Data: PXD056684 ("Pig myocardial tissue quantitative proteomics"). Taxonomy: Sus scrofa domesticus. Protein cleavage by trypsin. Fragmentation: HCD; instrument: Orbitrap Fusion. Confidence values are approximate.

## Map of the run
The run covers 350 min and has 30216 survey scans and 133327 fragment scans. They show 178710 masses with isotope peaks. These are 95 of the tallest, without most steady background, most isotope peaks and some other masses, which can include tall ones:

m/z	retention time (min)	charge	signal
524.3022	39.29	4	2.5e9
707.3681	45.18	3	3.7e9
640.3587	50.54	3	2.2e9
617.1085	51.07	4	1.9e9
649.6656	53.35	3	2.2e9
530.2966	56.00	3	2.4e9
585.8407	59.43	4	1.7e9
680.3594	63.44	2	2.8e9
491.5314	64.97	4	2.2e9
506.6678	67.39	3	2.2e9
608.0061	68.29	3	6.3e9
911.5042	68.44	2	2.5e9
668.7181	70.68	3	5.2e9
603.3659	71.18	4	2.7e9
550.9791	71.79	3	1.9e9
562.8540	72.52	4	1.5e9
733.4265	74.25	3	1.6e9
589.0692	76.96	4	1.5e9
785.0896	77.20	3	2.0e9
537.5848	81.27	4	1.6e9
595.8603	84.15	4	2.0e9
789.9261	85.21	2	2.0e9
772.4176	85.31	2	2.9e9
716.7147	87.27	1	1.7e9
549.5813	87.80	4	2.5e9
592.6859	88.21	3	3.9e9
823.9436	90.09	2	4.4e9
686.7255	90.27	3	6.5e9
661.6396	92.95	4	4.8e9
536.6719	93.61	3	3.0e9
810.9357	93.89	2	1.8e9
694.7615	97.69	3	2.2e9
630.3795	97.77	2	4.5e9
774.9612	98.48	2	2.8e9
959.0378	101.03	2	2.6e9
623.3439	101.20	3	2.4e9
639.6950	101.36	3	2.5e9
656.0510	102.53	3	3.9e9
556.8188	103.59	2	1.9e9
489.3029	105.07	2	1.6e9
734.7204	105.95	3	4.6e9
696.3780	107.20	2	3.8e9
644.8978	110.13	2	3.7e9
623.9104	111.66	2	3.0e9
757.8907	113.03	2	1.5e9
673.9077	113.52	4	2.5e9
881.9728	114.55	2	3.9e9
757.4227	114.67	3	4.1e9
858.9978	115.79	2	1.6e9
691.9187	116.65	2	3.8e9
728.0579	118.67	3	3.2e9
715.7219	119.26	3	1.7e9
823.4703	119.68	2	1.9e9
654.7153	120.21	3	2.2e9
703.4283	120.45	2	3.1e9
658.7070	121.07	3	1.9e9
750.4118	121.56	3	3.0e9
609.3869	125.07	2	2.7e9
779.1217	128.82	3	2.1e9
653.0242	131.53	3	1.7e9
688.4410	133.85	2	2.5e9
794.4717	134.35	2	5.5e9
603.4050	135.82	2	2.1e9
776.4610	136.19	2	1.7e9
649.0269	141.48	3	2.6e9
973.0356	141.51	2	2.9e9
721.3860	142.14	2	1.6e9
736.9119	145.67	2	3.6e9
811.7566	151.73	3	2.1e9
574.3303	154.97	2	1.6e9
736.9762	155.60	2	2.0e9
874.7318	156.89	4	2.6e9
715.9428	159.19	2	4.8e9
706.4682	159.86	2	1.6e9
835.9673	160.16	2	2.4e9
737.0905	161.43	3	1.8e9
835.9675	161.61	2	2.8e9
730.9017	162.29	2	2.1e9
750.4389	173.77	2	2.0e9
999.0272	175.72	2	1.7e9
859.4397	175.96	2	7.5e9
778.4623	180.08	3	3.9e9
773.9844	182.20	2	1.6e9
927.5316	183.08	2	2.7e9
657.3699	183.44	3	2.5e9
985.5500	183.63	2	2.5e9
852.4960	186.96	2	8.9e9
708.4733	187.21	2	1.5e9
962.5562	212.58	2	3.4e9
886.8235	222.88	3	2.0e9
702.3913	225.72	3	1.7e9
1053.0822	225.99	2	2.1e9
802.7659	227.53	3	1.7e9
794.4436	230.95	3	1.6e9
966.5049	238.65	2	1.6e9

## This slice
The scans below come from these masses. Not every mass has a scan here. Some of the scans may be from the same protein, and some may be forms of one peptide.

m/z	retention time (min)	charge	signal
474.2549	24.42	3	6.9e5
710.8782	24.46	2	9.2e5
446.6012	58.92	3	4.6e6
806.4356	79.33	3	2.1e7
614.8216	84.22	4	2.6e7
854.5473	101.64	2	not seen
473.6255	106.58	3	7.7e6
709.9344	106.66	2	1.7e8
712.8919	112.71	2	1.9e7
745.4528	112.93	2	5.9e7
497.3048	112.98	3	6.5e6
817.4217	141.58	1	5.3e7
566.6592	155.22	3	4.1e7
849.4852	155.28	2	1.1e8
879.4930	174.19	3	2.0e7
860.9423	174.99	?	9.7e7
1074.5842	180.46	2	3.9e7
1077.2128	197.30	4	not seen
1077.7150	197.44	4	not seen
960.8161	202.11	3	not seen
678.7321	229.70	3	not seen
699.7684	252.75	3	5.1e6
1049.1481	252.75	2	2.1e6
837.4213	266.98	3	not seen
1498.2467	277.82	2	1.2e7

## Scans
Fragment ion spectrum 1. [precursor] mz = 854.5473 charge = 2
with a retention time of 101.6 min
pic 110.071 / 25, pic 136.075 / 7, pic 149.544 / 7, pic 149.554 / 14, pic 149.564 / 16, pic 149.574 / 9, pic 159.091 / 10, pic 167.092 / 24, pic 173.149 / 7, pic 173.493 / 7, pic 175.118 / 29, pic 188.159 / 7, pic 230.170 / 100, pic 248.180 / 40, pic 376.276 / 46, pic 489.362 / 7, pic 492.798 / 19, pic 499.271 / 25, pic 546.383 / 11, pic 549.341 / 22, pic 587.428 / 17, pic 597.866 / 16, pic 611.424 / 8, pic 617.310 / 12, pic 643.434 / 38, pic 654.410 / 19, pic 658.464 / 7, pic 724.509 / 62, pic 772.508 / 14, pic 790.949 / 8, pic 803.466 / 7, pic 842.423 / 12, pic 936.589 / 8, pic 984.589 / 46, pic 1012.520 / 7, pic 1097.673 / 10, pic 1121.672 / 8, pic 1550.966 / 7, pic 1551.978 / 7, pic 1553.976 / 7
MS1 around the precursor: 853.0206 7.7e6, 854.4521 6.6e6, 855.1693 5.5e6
Ion assignments:
175.118,y1
611.424,y5
724.509,y6
936.589,y8
1121.672,y10
587.428,b1
658.464,b2
772.508,b3
984.589,b5
492.798,b5++
1097.673,b6
549.341,b6++
597.866,b7++
654.410,b8++
230.170,intact tag
Hits: {"(tmt)-K(tmt)ANPDLPILIR": "almost certain"}
Source protein: NADH dehydrogenase [ubiquinone] 1 alpha subcomplex subunit 2 (A0A4X1SGR8)

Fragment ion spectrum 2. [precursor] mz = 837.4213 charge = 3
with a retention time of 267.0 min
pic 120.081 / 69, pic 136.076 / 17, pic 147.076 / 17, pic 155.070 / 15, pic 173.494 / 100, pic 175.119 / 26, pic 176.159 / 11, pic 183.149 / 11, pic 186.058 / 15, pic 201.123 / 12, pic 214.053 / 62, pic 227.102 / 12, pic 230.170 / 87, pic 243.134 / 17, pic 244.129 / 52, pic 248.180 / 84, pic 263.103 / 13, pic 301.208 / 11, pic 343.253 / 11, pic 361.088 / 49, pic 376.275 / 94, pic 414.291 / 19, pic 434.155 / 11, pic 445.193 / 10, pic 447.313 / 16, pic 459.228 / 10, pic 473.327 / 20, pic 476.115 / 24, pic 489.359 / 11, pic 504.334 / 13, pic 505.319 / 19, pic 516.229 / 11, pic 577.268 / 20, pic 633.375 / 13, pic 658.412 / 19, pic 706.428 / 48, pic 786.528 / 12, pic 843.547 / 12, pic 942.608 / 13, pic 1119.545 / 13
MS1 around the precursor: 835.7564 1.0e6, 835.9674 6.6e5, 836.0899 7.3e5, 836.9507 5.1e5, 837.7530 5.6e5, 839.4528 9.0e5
Ion assignments: no assignments
Hits: unknown

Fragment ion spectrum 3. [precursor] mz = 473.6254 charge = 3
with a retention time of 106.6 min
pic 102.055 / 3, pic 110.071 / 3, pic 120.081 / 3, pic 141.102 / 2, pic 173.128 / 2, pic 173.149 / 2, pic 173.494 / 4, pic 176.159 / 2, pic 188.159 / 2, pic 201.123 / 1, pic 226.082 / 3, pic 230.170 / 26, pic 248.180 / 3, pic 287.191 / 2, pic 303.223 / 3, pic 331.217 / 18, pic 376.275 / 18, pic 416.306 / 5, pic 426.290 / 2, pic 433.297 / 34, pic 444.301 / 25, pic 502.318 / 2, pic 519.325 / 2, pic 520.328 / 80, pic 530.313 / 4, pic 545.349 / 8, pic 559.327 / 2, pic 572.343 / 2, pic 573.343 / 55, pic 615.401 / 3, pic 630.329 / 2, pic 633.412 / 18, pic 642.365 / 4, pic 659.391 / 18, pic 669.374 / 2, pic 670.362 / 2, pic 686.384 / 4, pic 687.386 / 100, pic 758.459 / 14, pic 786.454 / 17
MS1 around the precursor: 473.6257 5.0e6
Ion assignments:
376.275,y1
433.297,y2
520.328,y3
633.412,y4
331.217,b1
444.301,b2
573.343,b3
687.386,b4
786.454,b5
502.318,y3-H2O
615.401,y4-H2O
426.290,b2-H2O
669.374,b4-H2O
670.362,b4-NH3
303.223,a1
416.306,a2
545.349,a3
659.391,a4
758.459,a5
173.128,int. LS-CO
201.123,int. LS
102.055,Imm-E
230.170,intact tag
Hits: {"(tmt)-TLENVLSGK(tmt)": "almost certain"}
Source protein: NADH dehydrogenase [ubiquinone] 1 alpha subcomplex subunit 2 (A0A4X1SGR8)

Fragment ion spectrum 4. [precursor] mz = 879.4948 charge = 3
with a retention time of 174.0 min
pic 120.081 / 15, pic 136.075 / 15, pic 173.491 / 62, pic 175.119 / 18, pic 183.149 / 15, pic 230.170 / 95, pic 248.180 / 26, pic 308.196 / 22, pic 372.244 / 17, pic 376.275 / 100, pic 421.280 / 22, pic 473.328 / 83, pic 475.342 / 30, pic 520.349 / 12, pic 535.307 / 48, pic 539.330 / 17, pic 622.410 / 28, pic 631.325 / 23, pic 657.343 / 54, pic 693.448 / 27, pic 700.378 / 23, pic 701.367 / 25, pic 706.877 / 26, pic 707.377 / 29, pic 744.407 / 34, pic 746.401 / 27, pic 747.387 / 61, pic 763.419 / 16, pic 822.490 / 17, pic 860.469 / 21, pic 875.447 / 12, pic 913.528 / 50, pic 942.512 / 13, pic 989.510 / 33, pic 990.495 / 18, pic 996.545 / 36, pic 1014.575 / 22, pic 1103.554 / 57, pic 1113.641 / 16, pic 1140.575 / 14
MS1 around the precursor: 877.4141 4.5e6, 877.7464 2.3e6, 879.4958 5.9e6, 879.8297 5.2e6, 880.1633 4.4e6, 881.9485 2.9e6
Ion assignments:
376.275,y1
473.328,y2
913.528,y6
1014.575,y7
1113.641,y8
372.244,b2
535.307,b3
747.387,b5
860.469,b6
989.510,b7
1103.554,b8
308.196,int. PPL
421.280,int. PPLI
520.349,int. PPLIV
136.075,Imm-Y
230.170,intact tag
Hits: {"(tmt)-AAYPDLENPPLIVTPSQQPK(tmt)": "almost certain"}
Source protein: Arginine--tRNA ligase, cytoplasmic (RARS1, A0A4X1U740)

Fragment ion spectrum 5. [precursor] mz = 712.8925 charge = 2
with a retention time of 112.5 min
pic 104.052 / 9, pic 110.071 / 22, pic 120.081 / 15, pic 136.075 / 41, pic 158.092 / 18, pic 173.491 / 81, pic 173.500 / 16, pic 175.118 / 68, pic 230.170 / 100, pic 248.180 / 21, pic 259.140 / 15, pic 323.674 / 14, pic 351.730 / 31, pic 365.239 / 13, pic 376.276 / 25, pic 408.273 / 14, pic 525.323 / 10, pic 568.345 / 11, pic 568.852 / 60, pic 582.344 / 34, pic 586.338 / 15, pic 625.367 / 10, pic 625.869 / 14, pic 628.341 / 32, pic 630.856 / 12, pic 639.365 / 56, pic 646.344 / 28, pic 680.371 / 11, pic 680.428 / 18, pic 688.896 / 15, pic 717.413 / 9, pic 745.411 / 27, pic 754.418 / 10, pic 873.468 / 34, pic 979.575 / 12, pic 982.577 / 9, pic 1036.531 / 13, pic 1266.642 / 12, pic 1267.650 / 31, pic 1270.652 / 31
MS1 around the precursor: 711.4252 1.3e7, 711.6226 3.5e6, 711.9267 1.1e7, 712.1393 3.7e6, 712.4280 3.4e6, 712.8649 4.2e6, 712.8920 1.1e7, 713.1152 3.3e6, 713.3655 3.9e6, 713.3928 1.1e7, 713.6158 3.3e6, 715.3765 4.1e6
Ion assignments:
175.118,y1
680.371,y5
568.852,y7++
646.344,b3
745.411,b4
873.468,b5
1036.531,b6
158.092,y1-NH3
259.140,y2-NH3
717.413,a4
104.052,Imm-M
136.075,Imm-Y
230.170,intact tag
Hits: {"(ac)-MDK(tmt)VQYLTR": "almost certain"}
Source protein: Phospholamban (PLN, P61013)

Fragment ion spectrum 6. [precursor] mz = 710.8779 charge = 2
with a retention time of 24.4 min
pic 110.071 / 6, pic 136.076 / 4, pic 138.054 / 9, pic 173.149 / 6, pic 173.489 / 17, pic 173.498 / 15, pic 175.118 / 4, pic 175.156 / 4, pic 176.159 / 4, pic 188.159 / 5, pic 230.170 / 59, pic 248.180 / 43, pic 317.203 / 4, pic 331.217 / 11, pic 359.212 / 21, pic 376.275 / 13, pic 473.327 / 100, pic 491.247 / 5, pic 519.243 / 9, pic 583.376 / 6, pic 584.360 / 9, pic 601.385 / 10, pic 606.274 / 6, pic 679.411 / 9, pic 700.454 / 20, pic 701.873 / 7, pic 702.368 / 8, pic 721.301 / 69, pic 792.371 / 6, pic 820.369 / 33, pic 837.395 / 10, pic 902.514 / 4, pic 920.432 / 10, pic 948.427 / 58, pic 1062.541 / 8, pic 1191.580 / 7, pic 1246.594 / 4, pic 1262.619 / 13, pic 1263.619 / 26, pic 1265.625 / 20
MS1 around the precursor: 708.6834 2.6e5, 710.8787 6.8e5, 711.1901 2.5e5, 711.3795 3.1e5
Ion assignments:
376.275,y1
473.327,y2
601.385,y3
700.454,y4
902.514,y6
1062.541,y7
359.212,b1
519.243,b2
606.274,b3
721.301,b4
820.369,b5
948.427,b6
583.376,y3-H2O
584.360,y3-NH3
331.217,a1
491.247,a2
792.371,a5
920.432,a6
701.873,prec-H2O++
702.368,prec-NH3++
230.170,intact tag
Hits: {"(tmt)-EC(cam)SDVQPK(tmt)": "almost certain"}
Source protein: NADH dehydrogenase [ubiquinone] 1 alpha subcomplex subunit 2 (A0A4X1SGR8)

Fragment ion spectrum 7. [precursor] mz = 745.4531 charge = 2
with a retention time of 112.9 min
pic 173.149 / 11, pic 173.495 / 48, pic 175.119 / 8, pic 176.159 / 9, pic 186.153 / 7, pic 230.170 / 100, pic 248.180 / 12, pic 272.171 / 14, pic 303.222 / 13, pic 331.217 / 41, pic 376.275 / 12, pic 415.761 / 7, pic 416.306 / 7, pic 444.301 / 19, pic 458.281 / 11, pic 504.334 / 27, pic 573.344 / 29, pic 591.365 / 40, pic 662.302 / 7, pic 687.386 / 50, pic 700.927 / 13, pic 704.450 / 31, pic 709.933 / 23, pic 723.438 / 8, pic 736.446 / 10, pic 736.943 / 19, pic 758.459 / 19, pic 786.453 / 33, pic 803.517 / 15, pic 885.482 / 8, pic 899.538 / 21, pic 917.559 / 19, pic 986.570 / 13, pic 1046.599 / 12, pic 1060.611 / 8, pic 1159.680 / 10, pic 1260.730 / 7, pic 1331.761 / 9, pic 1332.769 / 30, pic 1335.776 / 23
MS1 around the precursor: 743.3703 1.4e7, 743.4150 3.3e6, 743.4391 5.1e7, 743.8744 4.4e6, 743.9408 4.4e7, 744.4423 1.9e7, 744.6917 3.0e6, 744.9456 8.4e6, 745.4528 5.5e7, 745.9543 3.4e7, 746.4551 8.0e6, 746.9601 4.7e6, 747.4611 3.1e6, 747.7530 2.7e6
Against scan 3, the neutral mass is about 71.04 Da heavier. Shared peaks include that scan's b1, b2, b3, b4 and b5. Shifted by that mass: that scan's y2 to 504.334 (y3 here), y3 to 591.365 (y4 here), y4 to 704.450 (y5 here).
Ion assignments:
504.334,y3
591.365,y4
704.450,y5
803.517,y6
917.559,y7
1046.599,y8
1159.680,y9
331.217,b1
444.301,b2
573.344,b3
687.386,b4
786.453,b5
899.538,b6
986.570,b7
700.927,b9++
303.222,a1
416.306,a2
758.459,a5
736.446,prec-H2O++
736.943,prec-NH3++
230.170,intact tag
Hits: {"(tmt)-TLENVLSGK(tmt)A": "almost certain"}
Source protein: NADH dehydrogenase [ubiquinone] 1 alpha subcomplex subunit 2 (A0A4X1SGR8)

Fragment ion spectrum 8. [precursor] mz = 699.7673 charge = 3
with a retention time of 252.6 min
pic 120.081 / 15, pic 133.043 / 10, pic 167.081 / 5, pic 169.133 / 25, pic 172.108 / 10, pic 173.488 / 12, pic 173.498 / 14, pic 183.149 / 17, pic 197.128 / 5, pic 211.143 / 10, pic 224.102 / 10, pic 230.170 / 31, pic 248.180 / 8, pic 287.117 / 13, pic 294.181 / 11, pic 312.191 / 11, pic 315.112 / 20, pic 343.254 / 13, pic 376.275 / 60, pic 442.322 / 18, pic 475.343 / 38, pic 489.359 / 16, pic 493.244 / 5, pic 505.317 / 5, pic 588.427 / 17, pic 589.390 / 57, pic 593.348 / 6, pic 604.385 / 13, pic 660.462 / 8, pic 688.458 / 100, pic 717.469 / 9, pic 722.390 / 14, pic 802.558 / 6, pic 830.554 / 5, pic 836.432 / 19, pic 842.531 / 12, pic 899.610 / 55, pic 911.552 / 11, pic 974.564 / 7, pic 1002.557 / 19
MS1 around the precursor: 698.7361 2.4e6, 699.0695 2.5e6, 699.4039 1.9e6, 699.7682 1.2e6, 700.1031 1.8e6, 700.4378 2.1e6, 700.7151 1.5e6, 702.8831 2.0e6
Ion assignments:
376.275,y1
475.343,y2
588.427,y3
802.558,y5
899.610,y6
343.254,b1
442.322,b2
589.390,b3
688.458,b4
842.531,b6
1002.557,b7
660.462,a4
974.564,a7
169.133,int. VP-CO
183.149,int. PL-CO
197.128,int. VP
211.143,int. PL
294.181,int. PVP
312.191,int. PLT
315.112,int. PGC(cam)
120.081,Imm-F
133.043,Imm-C(cam)
230.170,intact tag
Hits: {"(tmt)-IVFVPGC(cam)PVPLTIVK(tmt)": "almost certain"}
Source protein: Arginine--tRNA ligase, cytoplasmic (RARS1, A0A4X1U740)
Likely co-fragmented peptide: (tmt)-SYLENPSLMLLDLK(tmt)/3 at m/z 698.74, with y2 489.359, b3 593.348, y3 604.385, y4 717.469, b4 722.390, y5 830.554, b5 836.432

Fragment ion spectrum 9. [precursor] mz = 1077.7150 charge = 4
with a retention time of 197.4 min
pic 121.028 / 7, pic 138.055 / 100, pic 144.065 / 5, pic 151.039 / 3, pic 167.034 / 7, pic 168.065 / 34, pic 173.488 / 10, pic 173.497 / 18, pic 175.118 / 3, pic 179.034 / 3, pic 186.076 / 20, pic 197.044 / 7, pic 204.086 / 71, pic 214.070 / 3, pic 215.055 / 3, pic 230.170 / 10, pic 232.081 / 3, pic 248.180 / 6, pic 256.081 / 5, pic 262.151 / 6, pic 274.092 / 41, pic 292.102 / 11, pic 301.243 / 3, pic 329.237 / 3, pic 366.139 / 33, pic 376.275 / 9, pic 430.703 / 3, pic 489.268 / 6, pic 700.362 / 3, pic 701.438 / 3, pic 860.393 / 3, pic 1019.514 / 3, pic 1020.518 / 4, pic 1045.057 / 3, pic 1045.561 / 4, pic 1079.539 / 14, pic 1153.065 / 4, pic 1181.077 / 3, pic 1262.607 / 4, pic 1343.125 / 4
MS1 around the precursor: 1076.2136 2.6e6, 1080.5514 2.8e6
Ion assignments:
175.118,y1
262.151,y2
329.237,b1
489.268,b2
700.362,b4
860.393,b5
301.243,a1
138.055,HexNAc fragment oxonium
144.065,HexNAc fragment oxonium
168.065,HexNAc-2H2O oxonium
186.076,HexNAc-H2O oxonium
204.086,HexNAc oxonium
274.092,NeuAc-H2O oxonium
292.102,NeuAc oxonium
366.139,HexHexNAc oxonium
1079.539,Y1++
1181.077,Y2++
1343.125,Y4++
230.170,intact tag
Hits: {"(tmt)-VC(cam)PNC(cam)PLLAPLN(HexNAc4Hex5Fuc1NeuAc2)DSR isolated at M+2": "highly likely"}
Source protein: Alpha-2-HS-glycoprotein (AHSG, P29700)

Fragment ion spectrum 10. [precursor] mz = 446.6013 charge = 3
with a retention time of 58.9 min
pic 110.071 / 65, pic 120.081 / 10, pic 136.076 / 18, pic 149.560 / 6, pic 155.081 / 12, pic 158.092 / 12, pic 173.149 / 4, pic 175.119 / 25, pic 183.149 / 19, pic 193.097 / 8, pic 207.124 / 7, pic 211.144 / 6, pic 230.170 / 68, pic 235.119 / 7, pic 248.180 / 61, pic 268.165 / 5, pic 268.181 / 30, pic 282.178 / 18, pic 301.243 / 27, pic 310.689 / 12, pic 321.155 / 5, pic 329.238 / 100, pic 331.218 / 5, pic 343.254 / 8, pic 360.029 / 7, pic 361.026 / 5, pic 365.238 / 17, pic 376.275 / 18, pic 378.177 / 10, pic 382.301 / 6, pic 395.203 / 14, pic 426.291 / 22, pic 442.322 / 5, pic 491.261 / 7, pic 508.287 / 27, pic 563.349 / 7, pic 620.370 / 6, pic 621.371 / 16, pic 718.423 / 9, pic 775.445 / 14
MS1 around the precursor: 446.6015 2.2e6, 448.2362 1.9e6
Ion assignments:
175.119,y1
395.203,y3
508.287,y4
621.371,y5
718.423,y6
775.445,y7
329.238,b1
426.291,b2
563.349,b3
282.178,b3++
620.370,b4
310.689,b4++
158.092,y1-NH3
321.155,y2-NH3
378.177,y3-NH3
491.261,y4-NH3
301.243,a1
155.081,int. GP
183.149,int. PI-CO
207.124,int. PH-CO
211.144,int. PI
235.119,int. PH
268.165,int. GPI
110.071,Imm-H
136.076,Imm-Y
230.170,intact tag
Hits: {"(tmt)-VPHGPILGYR": "almost certain"}
Source protein: Alpha-2-HS-glycoprotein (AHSG, P29700)

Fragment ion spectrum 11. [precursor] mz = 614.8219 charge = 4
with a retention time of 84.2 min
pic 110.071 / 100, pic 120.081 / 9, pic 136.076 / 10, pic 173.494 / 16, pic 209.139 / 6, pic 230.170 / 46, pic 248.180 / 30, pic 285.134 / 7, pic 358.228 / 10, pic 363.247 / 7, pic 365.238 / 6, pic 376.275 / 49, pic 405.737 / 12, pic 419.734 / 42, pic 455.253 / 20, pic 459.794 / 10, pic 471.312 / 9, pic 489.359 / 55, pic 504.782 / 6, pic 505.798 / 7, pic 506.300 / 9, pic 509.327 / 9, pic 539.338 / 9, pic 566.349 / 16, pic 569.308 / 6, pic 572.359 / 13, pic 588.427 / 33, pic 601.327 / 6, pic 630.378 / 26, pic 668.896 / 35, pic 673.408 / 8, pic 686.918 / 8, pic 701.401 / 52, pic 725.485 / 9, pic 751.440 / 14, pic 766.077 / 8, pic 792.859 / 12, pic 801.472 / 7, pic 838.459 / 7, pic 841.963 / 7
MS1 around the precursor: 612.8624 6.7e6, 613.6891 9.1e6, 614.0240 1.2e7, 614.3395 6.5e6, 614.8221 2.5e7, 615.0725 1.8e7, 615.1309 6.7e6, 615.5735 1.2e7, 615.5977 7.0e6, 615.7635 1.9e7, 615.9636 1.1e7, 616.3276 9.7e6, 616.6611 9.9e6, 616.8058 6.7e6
Ion assignments:
376.275,y1
489.359,y2
588.427,y3
725.485,y4
363.247,y4++
358.228,b1
471.312,b2
572.359,b3
701.401,b4
838.459,b5
419.734,b5++
455.253,b6++
504.782,b7++
569.308,b8++
792.859,b12++
673.408,a4
285.134,int. FH
110.071,Imm-H
120.081,Imm-F
230.170,intact tag
Hits: {"(tmt)-QLTEHAVEGDC(cam)DFHVLK(tmt)": "almost certain"}
Source protein: Alpha-2-HS-glycoprotein (AHSG, P29700)

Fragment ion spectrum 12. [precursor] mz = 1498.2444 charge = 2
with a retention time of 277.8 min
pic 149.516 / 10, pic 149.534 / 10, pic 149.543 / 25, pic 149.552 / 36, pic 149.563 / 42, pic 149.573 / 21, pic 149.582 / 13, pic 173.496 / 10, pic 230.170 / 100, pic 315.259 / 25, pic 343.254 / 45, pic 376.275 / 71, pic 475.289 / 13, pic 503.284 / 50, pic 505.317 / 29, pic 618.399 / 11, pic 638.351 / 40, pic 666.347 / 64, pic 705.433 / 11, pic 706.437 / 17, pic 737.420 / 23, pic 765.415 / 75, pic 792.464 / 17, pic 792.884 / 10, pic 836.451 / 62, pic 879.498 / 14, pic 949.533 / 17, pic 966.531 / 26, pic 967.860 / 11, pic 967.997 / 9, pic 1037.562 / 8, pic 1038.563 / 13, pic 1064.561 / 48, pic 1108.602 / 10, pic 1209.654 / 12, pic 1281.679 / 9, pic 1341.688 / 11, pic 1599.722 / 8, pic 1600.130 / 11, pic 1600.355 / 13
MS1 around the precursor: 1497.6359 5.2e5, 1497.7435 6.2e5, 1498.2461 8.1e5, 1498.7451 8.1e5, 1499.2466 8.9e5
Ion assignments: no assignments
Hits: unknown

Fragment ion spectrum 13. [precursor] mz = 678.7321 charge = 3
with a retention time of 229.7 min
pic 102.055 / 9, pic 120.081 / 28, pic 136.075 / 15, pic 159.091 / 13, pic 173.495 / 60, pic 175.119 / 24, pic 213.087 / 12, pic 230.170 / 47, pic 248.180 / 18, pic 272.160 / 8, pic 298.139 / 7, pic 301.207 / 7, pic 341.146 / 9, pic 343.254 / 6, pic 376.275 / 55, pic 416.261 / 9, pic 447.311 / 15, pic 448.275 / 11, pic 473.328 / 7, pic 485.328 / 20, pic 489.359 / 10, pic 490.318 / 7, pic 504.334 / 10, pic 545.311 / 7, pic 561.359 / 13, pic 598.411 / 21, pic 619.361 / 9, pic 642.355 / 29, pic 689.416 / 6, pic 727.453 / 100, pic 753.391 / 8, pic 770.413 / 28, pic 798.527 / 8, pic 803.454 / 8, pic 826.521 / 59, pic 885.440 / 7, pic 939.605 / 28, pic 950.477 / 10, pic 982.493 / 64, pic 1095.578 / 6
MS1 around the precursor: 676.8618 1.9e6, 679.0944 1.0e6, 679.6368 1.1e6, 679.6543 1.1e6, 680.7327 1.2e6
Ion assignments:
175.119,y1
416.261,y4
642.355,y6
770.413,y7
885.440,y8
982.493,y9
1095.578,y10
485.328,b3
598.411,b4
727.453,b5
826.521,b6
939.605,b7
753.391,y7-NH3
798.527,a6
213.087,int. PD
298.139,int. PEA
341.146,int. PDQ
102.055,Imm-E
230.170,intact tag
Hits: {"(tmt)-VGVLEVLLPDQPEAVAR": "almost certain"}
Source protein: Glutathione synthetase (GSS, A0A8D1Z3Q1)

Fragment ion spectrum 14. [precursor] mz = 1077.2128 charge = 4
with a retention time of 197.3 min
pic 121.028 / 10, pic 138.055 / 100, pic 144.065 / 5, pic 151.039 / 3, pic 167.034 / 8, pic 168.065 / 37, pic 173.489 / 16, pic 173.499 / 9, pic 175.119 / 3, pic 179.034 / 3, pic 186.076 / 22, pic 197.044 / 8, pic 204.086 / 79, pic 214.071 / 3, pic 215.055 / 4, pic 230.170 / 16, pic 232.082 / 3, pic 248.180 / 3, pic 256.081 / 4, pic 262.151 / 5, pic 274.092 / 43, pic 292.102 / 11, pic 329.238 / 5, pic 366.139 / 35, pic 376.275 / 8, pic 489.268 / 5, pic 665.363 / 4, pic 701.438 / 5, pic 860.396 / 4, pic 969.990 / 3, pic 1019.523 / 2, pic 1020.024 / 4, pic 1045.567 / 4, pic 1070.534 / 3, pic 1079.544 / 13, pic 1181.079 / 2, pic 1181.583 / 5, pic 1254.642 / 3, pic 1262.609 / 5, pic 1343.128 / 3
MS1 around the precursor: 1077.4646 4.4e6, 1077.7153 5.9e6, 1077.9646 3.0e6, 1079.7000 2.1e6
Ion assignments:
175.119,y1
262.151,y2
329.238,b1
489.268,b2
860.396,b5
1070.534,b7
1254.642,b9
138.055,HexNAc fragment oxonium
144.065,HexNAc fragment oxonium
168.065,HexNAc-2H2O oxonium
186.076,HexNAc-H2O oxonium
204.086,HexNAc oxonium
366.139,HexHexNAc oxonium
1079.544,Y1++
1181.079,Y2++
1343.128,Y4++
230.170,intact tag
1181.583,Y2++ 13C
Hits: {"(tmt)-VC(cam)PNC(cam)PLLAPLNDSR with an N-glycan of about 2351 Da, composition not settled": "highly likely"}
Source protein: Alpha-2-HS-glycoprotein (AHSG, P29700)

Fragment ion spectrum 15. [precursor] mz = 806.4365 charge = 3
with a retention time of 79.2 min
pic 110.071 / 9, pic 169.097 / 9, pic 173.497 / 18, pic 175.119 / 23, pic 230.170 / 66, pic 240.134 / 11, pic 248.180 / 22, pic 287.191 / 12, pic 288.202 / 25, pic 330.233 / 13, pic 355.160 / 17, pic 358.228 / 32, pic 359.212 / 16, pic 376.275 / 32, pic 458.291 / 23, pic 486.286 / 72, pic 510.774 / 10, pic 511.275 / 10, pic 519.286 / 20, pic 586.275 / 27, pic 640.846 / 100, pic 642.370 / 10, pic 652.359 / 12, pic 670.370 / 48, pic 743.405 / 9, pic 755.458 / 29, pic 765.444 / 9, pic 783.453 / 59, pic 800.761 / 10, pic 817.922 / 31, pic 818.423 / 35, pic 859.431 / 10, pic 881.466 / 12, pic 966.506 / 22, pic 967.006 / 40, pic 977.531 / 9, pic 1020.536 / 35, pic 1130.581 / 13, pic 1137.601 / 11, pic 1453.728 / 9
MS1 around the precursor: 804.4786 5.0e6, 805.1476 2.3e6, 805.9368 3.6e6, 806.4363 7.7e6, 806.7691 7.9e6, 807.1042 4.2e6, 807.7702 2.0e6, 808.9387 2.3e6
Ion assignments:
175.119,y1
586.275,y5
519.286,y9++
640.846,y12++
817.922,y16++
966.506,y19++
287.191,b1
358.228,b2
486.286,b3
670.370,b5
783.453,b6
1137.601,b10
1020.536,y9-NH3
510.774,y9-NH3++
652.359,b5-H2O
765.444,b6-H2O
330.233,a2
458.291,a3
755.458,a6
800.761,prec-NH3+++
169.097,int. PA
240.134,int. PAA
355.160,int. PAAD
230.170,intact tag
511.275,y9-NH3++ 13C
818.423,y16++ 13C
967.006,y19++ 13C
Hits: {"(tmt)-GAQPSIPAADGSVPVVRPC(cam)PGR": "highly likely"}
Source protein: Alpha-2-HS-glycoprotein (AHSG, P29700)

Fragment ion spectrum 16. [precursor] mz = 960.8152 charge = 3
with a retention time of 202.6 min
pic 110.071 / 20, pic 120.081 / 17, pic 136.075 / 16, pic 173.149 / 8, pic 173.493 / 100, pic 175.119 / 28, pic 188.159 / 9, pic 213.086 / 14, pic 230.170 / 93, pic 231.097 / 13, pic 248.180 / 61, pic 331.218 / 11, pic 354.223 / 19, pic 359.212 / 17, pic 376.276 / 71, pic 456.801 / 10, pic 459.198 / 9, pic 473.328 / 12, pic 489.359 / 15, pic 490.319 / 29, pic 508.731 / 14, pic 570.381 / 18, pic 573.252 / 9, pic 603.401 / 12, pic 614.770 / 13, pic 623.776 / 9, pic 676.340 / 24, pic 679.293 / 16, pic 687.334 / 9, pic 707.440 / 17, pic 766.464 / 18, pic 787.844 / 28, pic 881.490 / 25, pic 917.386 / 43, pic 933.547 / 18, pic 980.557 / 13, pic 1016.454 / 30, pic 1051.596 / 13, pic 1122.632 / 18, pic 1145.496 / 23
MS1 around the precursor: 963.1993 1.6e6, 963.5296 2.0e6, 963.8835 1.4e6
Ion assignments:
376.276,y1
490.319,y2
603.401,y3
766.464,y4
881.490,y5
980.557,y6
1051.596,y7
1122.632,y8
359.212,b1
687.334,b4
917.386,b6
1016.454,b7
1145.496,b8
331.218,a1
136.075,Imm-Y
230.170,intact tag
Hits: {"(tmt)-EPAC(cam)DDVETEQAALAAVDYINK(tmt)": "almost certain"}
Source protein: Alpha-2-HS-glycoprotein (AHSG, P29700)

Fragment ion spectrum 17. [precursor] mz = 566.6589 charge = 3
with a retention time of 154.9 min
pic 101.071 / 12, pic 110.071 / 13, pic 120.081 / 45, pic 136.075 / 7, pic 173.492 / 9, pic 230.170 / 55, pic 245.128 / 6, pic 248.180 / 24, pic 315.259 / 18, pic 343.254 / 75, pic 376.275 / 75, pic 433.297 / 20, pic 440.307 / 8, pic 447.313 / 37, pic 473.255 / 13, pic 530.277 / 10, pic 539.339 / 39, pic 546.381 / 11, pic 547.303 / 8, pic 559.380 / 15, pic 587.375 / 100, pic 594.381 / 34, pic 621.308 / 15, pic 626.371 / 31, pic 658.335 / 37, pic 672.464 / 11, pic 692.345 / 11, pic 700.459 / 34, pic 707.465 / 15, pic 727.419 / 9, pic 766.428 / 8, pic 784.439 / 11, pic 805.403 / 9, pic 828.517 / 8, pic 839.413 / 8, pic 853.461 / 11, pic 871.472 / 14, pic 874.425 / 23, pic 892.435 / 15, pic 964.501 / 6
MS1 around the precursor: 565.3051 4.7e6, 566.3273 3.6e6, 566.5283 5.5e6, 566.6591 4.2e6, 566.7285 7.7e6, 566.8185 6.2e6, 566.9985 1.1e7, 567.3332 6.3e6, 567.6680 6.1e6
Ion assignments:
376.275,y1
447.313,y2
594.381,y3
707.465,y4
473.255,b2
530.277,b3
658.335,b4
805.403,b5
892.435,b6
874.425,b6-H2O
101.071,Imm-Q
120.081,Imm-F
230.170,intact tag
Hits: {"(tmt)-QDGQFSVLFAK(tmt)": "almost certain"}
Source protein: Alpha-2-HS-glycoprotein (AHSG, P29700)
Likely co-fragmented peptide: (tmt)-IPFLQSGTSYK(tmt)/3 at m/z 567.00, with b2 440.307, y2 539.339, b3 587.375, y3 626.371, b4 700.459, y4 727.419, y5 784.439, b5 828.517, y6 871.472

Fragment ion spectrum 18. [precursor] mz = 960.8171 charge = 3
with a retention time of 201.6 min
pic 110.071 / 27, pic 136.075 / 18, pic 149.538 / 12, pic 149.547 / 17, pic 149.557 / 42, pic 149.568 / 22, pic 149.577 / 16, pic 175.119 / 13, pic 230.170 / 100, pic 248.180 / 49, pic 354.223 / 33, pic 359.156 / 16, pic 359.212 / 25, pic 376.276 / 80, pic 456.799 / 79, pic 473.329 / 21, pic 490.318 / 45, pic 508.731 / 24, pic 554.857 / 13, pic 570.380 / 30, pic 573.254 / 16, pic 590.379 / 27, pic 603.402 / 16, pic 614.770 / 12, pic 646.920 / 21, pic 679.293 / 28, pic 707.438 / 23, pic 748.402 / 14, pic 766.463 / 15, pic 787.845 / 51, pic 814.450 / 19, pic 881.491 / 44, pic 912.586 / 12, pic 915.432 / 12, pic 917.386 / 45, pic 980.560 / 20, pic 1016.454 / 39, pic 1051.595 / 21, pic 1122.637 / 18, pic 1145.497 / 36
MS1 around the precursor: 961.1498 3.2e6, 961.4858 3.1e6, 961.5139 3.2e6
Same precursor as scan 16. Shared peaks include scan 16's y1, y2, y3, y4, y5, y6, y7 and y8.
Ion assignments:
376.276,y1
490.318,y2
603.402,y3
766.463,y4
881.491,y5
980.560,y6
1051.595,y7
1122.637,y8
359.212,b1
917.386,b6
1016.454,b7
1145.497,b8
359.156,int. TEQ
136.075,Imm-Y
230.170,intact tag
Hits: {"(tmt)-EPAC(cam)DDVETEQAALAAVDYINK(tmt)": "almost certain"}
Source protein: Alpha-2-HS-glycoprotein (AHSG, P29700)

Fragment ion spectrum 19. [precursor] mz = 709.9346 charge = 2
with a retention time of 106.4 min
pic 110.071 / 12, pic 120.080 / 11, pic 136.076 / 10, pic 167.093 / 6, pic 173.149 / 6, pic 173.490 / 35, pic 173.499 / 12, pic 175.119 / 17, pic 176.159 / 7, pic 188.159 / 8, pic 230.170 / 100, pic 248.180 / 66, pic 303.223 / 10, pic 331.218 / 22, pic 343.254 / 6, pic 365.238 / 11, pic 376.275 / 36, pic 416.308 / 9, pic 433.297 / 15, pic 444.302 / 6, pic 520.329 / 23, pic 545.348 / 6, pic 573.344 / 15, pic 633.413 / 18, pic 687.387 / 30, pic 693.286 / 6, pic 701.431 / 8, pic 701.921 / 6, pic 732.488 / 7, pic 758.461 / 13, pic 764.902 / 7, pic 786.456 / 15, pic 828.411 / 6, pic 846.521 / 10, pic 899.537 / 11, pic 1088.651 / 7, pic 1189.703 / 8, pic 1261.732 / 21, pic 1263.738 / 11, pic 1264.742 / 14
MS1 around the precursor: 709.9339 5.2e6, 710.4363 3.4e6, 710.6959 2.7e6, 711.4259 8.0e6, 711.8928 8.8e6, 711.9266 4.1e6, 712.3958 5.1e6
Same neutral mass as scan 3, in a different charge state and at about the same time. The peaks in common include that scan's b2, b3, b4, b5, y1, y2, y3 and y4.
Ion assignments:
376.275,y1
433.297,y2
520.329,y3
633.413,y4
732.488,y5
846.521,y6
1088.651,y8
331.218,b1
444.302,b2
573.344,b3
687.387,b4
786.456,b5
899.537,b6
303.223,a1
416.308,a2
545.348,a3
758.461,a5
230.170,intact tag
Hits: {"(tmt)-TLENVLSGK(tmt)": "almost certain"}
Source protein: NADH dehydrogenase [ubiquinone] 1 alpha subcomplex subunit 2 (A0A4X1SGR8)

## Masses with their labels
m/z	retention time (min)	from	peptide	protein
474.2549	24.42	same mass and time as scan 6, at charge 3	(tmt)-EC(cam)SDVQPK(tmt)	NADH dehydrogenase [ubiquinone] 1 alpha subcomplex subunit 2 (A0A4X1SGR8)
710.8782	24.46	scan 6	(tmt)-EC(cam)SDVQPK(tmt)	NADH dehydrogenase [ubiquinone] 1 alpha subcomplex subunit 2 (A0A4X1SGR8)
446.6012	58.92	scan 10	(tmt)-VPHGPILGYR	AHSG
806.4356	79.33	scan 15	(tmt)-GAQPSIPAADGSVPVVRPC(cam)PGR	AHSG
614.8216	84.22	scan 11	(tmt)-QLTEHAVEGDC(cam)DFHVLK(tmt)	AHSG
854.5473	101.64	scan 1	(tmt)-K(tmt)ANPDLPILIR	NADH dehydrogenase [ubiquinone] 1 alpha subcomplex subunit 2 (A0A4X1SGR8)
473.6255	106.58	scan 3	(tmt)-TLENVLSGK(tmt)	NADH dehydrogenase [ubiquinone] 1 alpha subcomplex subunit 2 (A0A4X1SGR8)
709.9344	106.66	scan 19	(tmt)-TLENVLSGK(tmt)	NADH dehydrogenase [ubiquinone] 1 alpha subcomplex subunit 2 (A0A4X1SGR8)
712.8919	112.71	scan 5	(ac)-MDK(tmt)VQYLTR	PLN
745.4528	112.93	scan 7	(tmt)-TLENVLSGK(tmt)A	NADH dehydrogenase [ubiquinone] 1 alpha subcomplex subunit 2 (A0A4X1SGR8)
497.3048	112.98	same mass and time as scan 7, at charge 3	(tmt)-TLENVLSGK(tmt)A	NADH dehydrogenase [ubiquinone] 1 alpha subcomplex subunit 2 (A0A4X1SGR8)
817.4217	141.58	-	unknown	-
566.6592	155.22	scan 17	(tmt)-QDGQFSVLFAK(tmt)	AHSG
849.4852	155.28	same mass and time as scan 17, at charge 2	(tmt)-QDGQFSVLFAK(tmt)	AHSG
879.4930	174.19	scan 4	(tmt)-AAYPDLENPPLIVTPSQQPK(tmt)	RARS1
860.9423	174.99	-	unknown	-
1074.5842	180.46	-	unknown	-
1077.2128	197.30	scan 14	(tmt)-VC(cam)PNC(cam)PLLAPLNDSR plus an N-glycan near 2351 Da; its composition is open	AHSG
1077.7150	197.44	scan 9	(tmt)-VC(cam)PNC(cam)PLLAPLN(HexNAc4Hex5Fuc1NeuAc2)DSR isolated at M+2	AHSG
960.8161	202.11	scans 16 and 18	(tmt)-EPAC(cam)DDVETEQAALAAVDYINK(tmt)	AHSG
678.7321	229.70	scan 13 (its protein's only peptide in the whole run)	(tmt)-VGVLEVLLPDQPEAVAR	GSS (rests on one peptide)
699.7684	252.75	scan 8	(tmt)-IVFVPGC(cam)PVPLTIVK(tmt)	RARS1
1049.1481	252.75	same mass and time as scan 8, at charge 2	(tmt)-IVFVPGC(cam)PVPLTIVK(tmt)	RARS1
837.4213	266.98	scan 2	unknown	-
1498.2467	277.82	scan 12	unknown	-

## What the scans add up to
- Scans 1, 3, 6, 7 and 19: 4 peptides of NADH dehydrogenase [ubiquinone] 1 alpha subcomplex subunit 2 (A0A4X1SGR8). These scans cover residues 46-64 and 90-99 of its 99 residues.
- Scans 4 and 8: 2 peptides of Arginine--tRNA ligase, cytoplasmic (RARS1, A0A4X1U740). These scans cover residues 90-109 and 363-377 of its 665 residues.
- Scans 9, 10, 11, 14, 15, 16, 17 and 18: 6 peptides of Alpha-2-HS-glycoprotein (AHSG, P29700). These scans cover residues 16-47, 101-128, 142-156 and 335-356 of its 362 residues.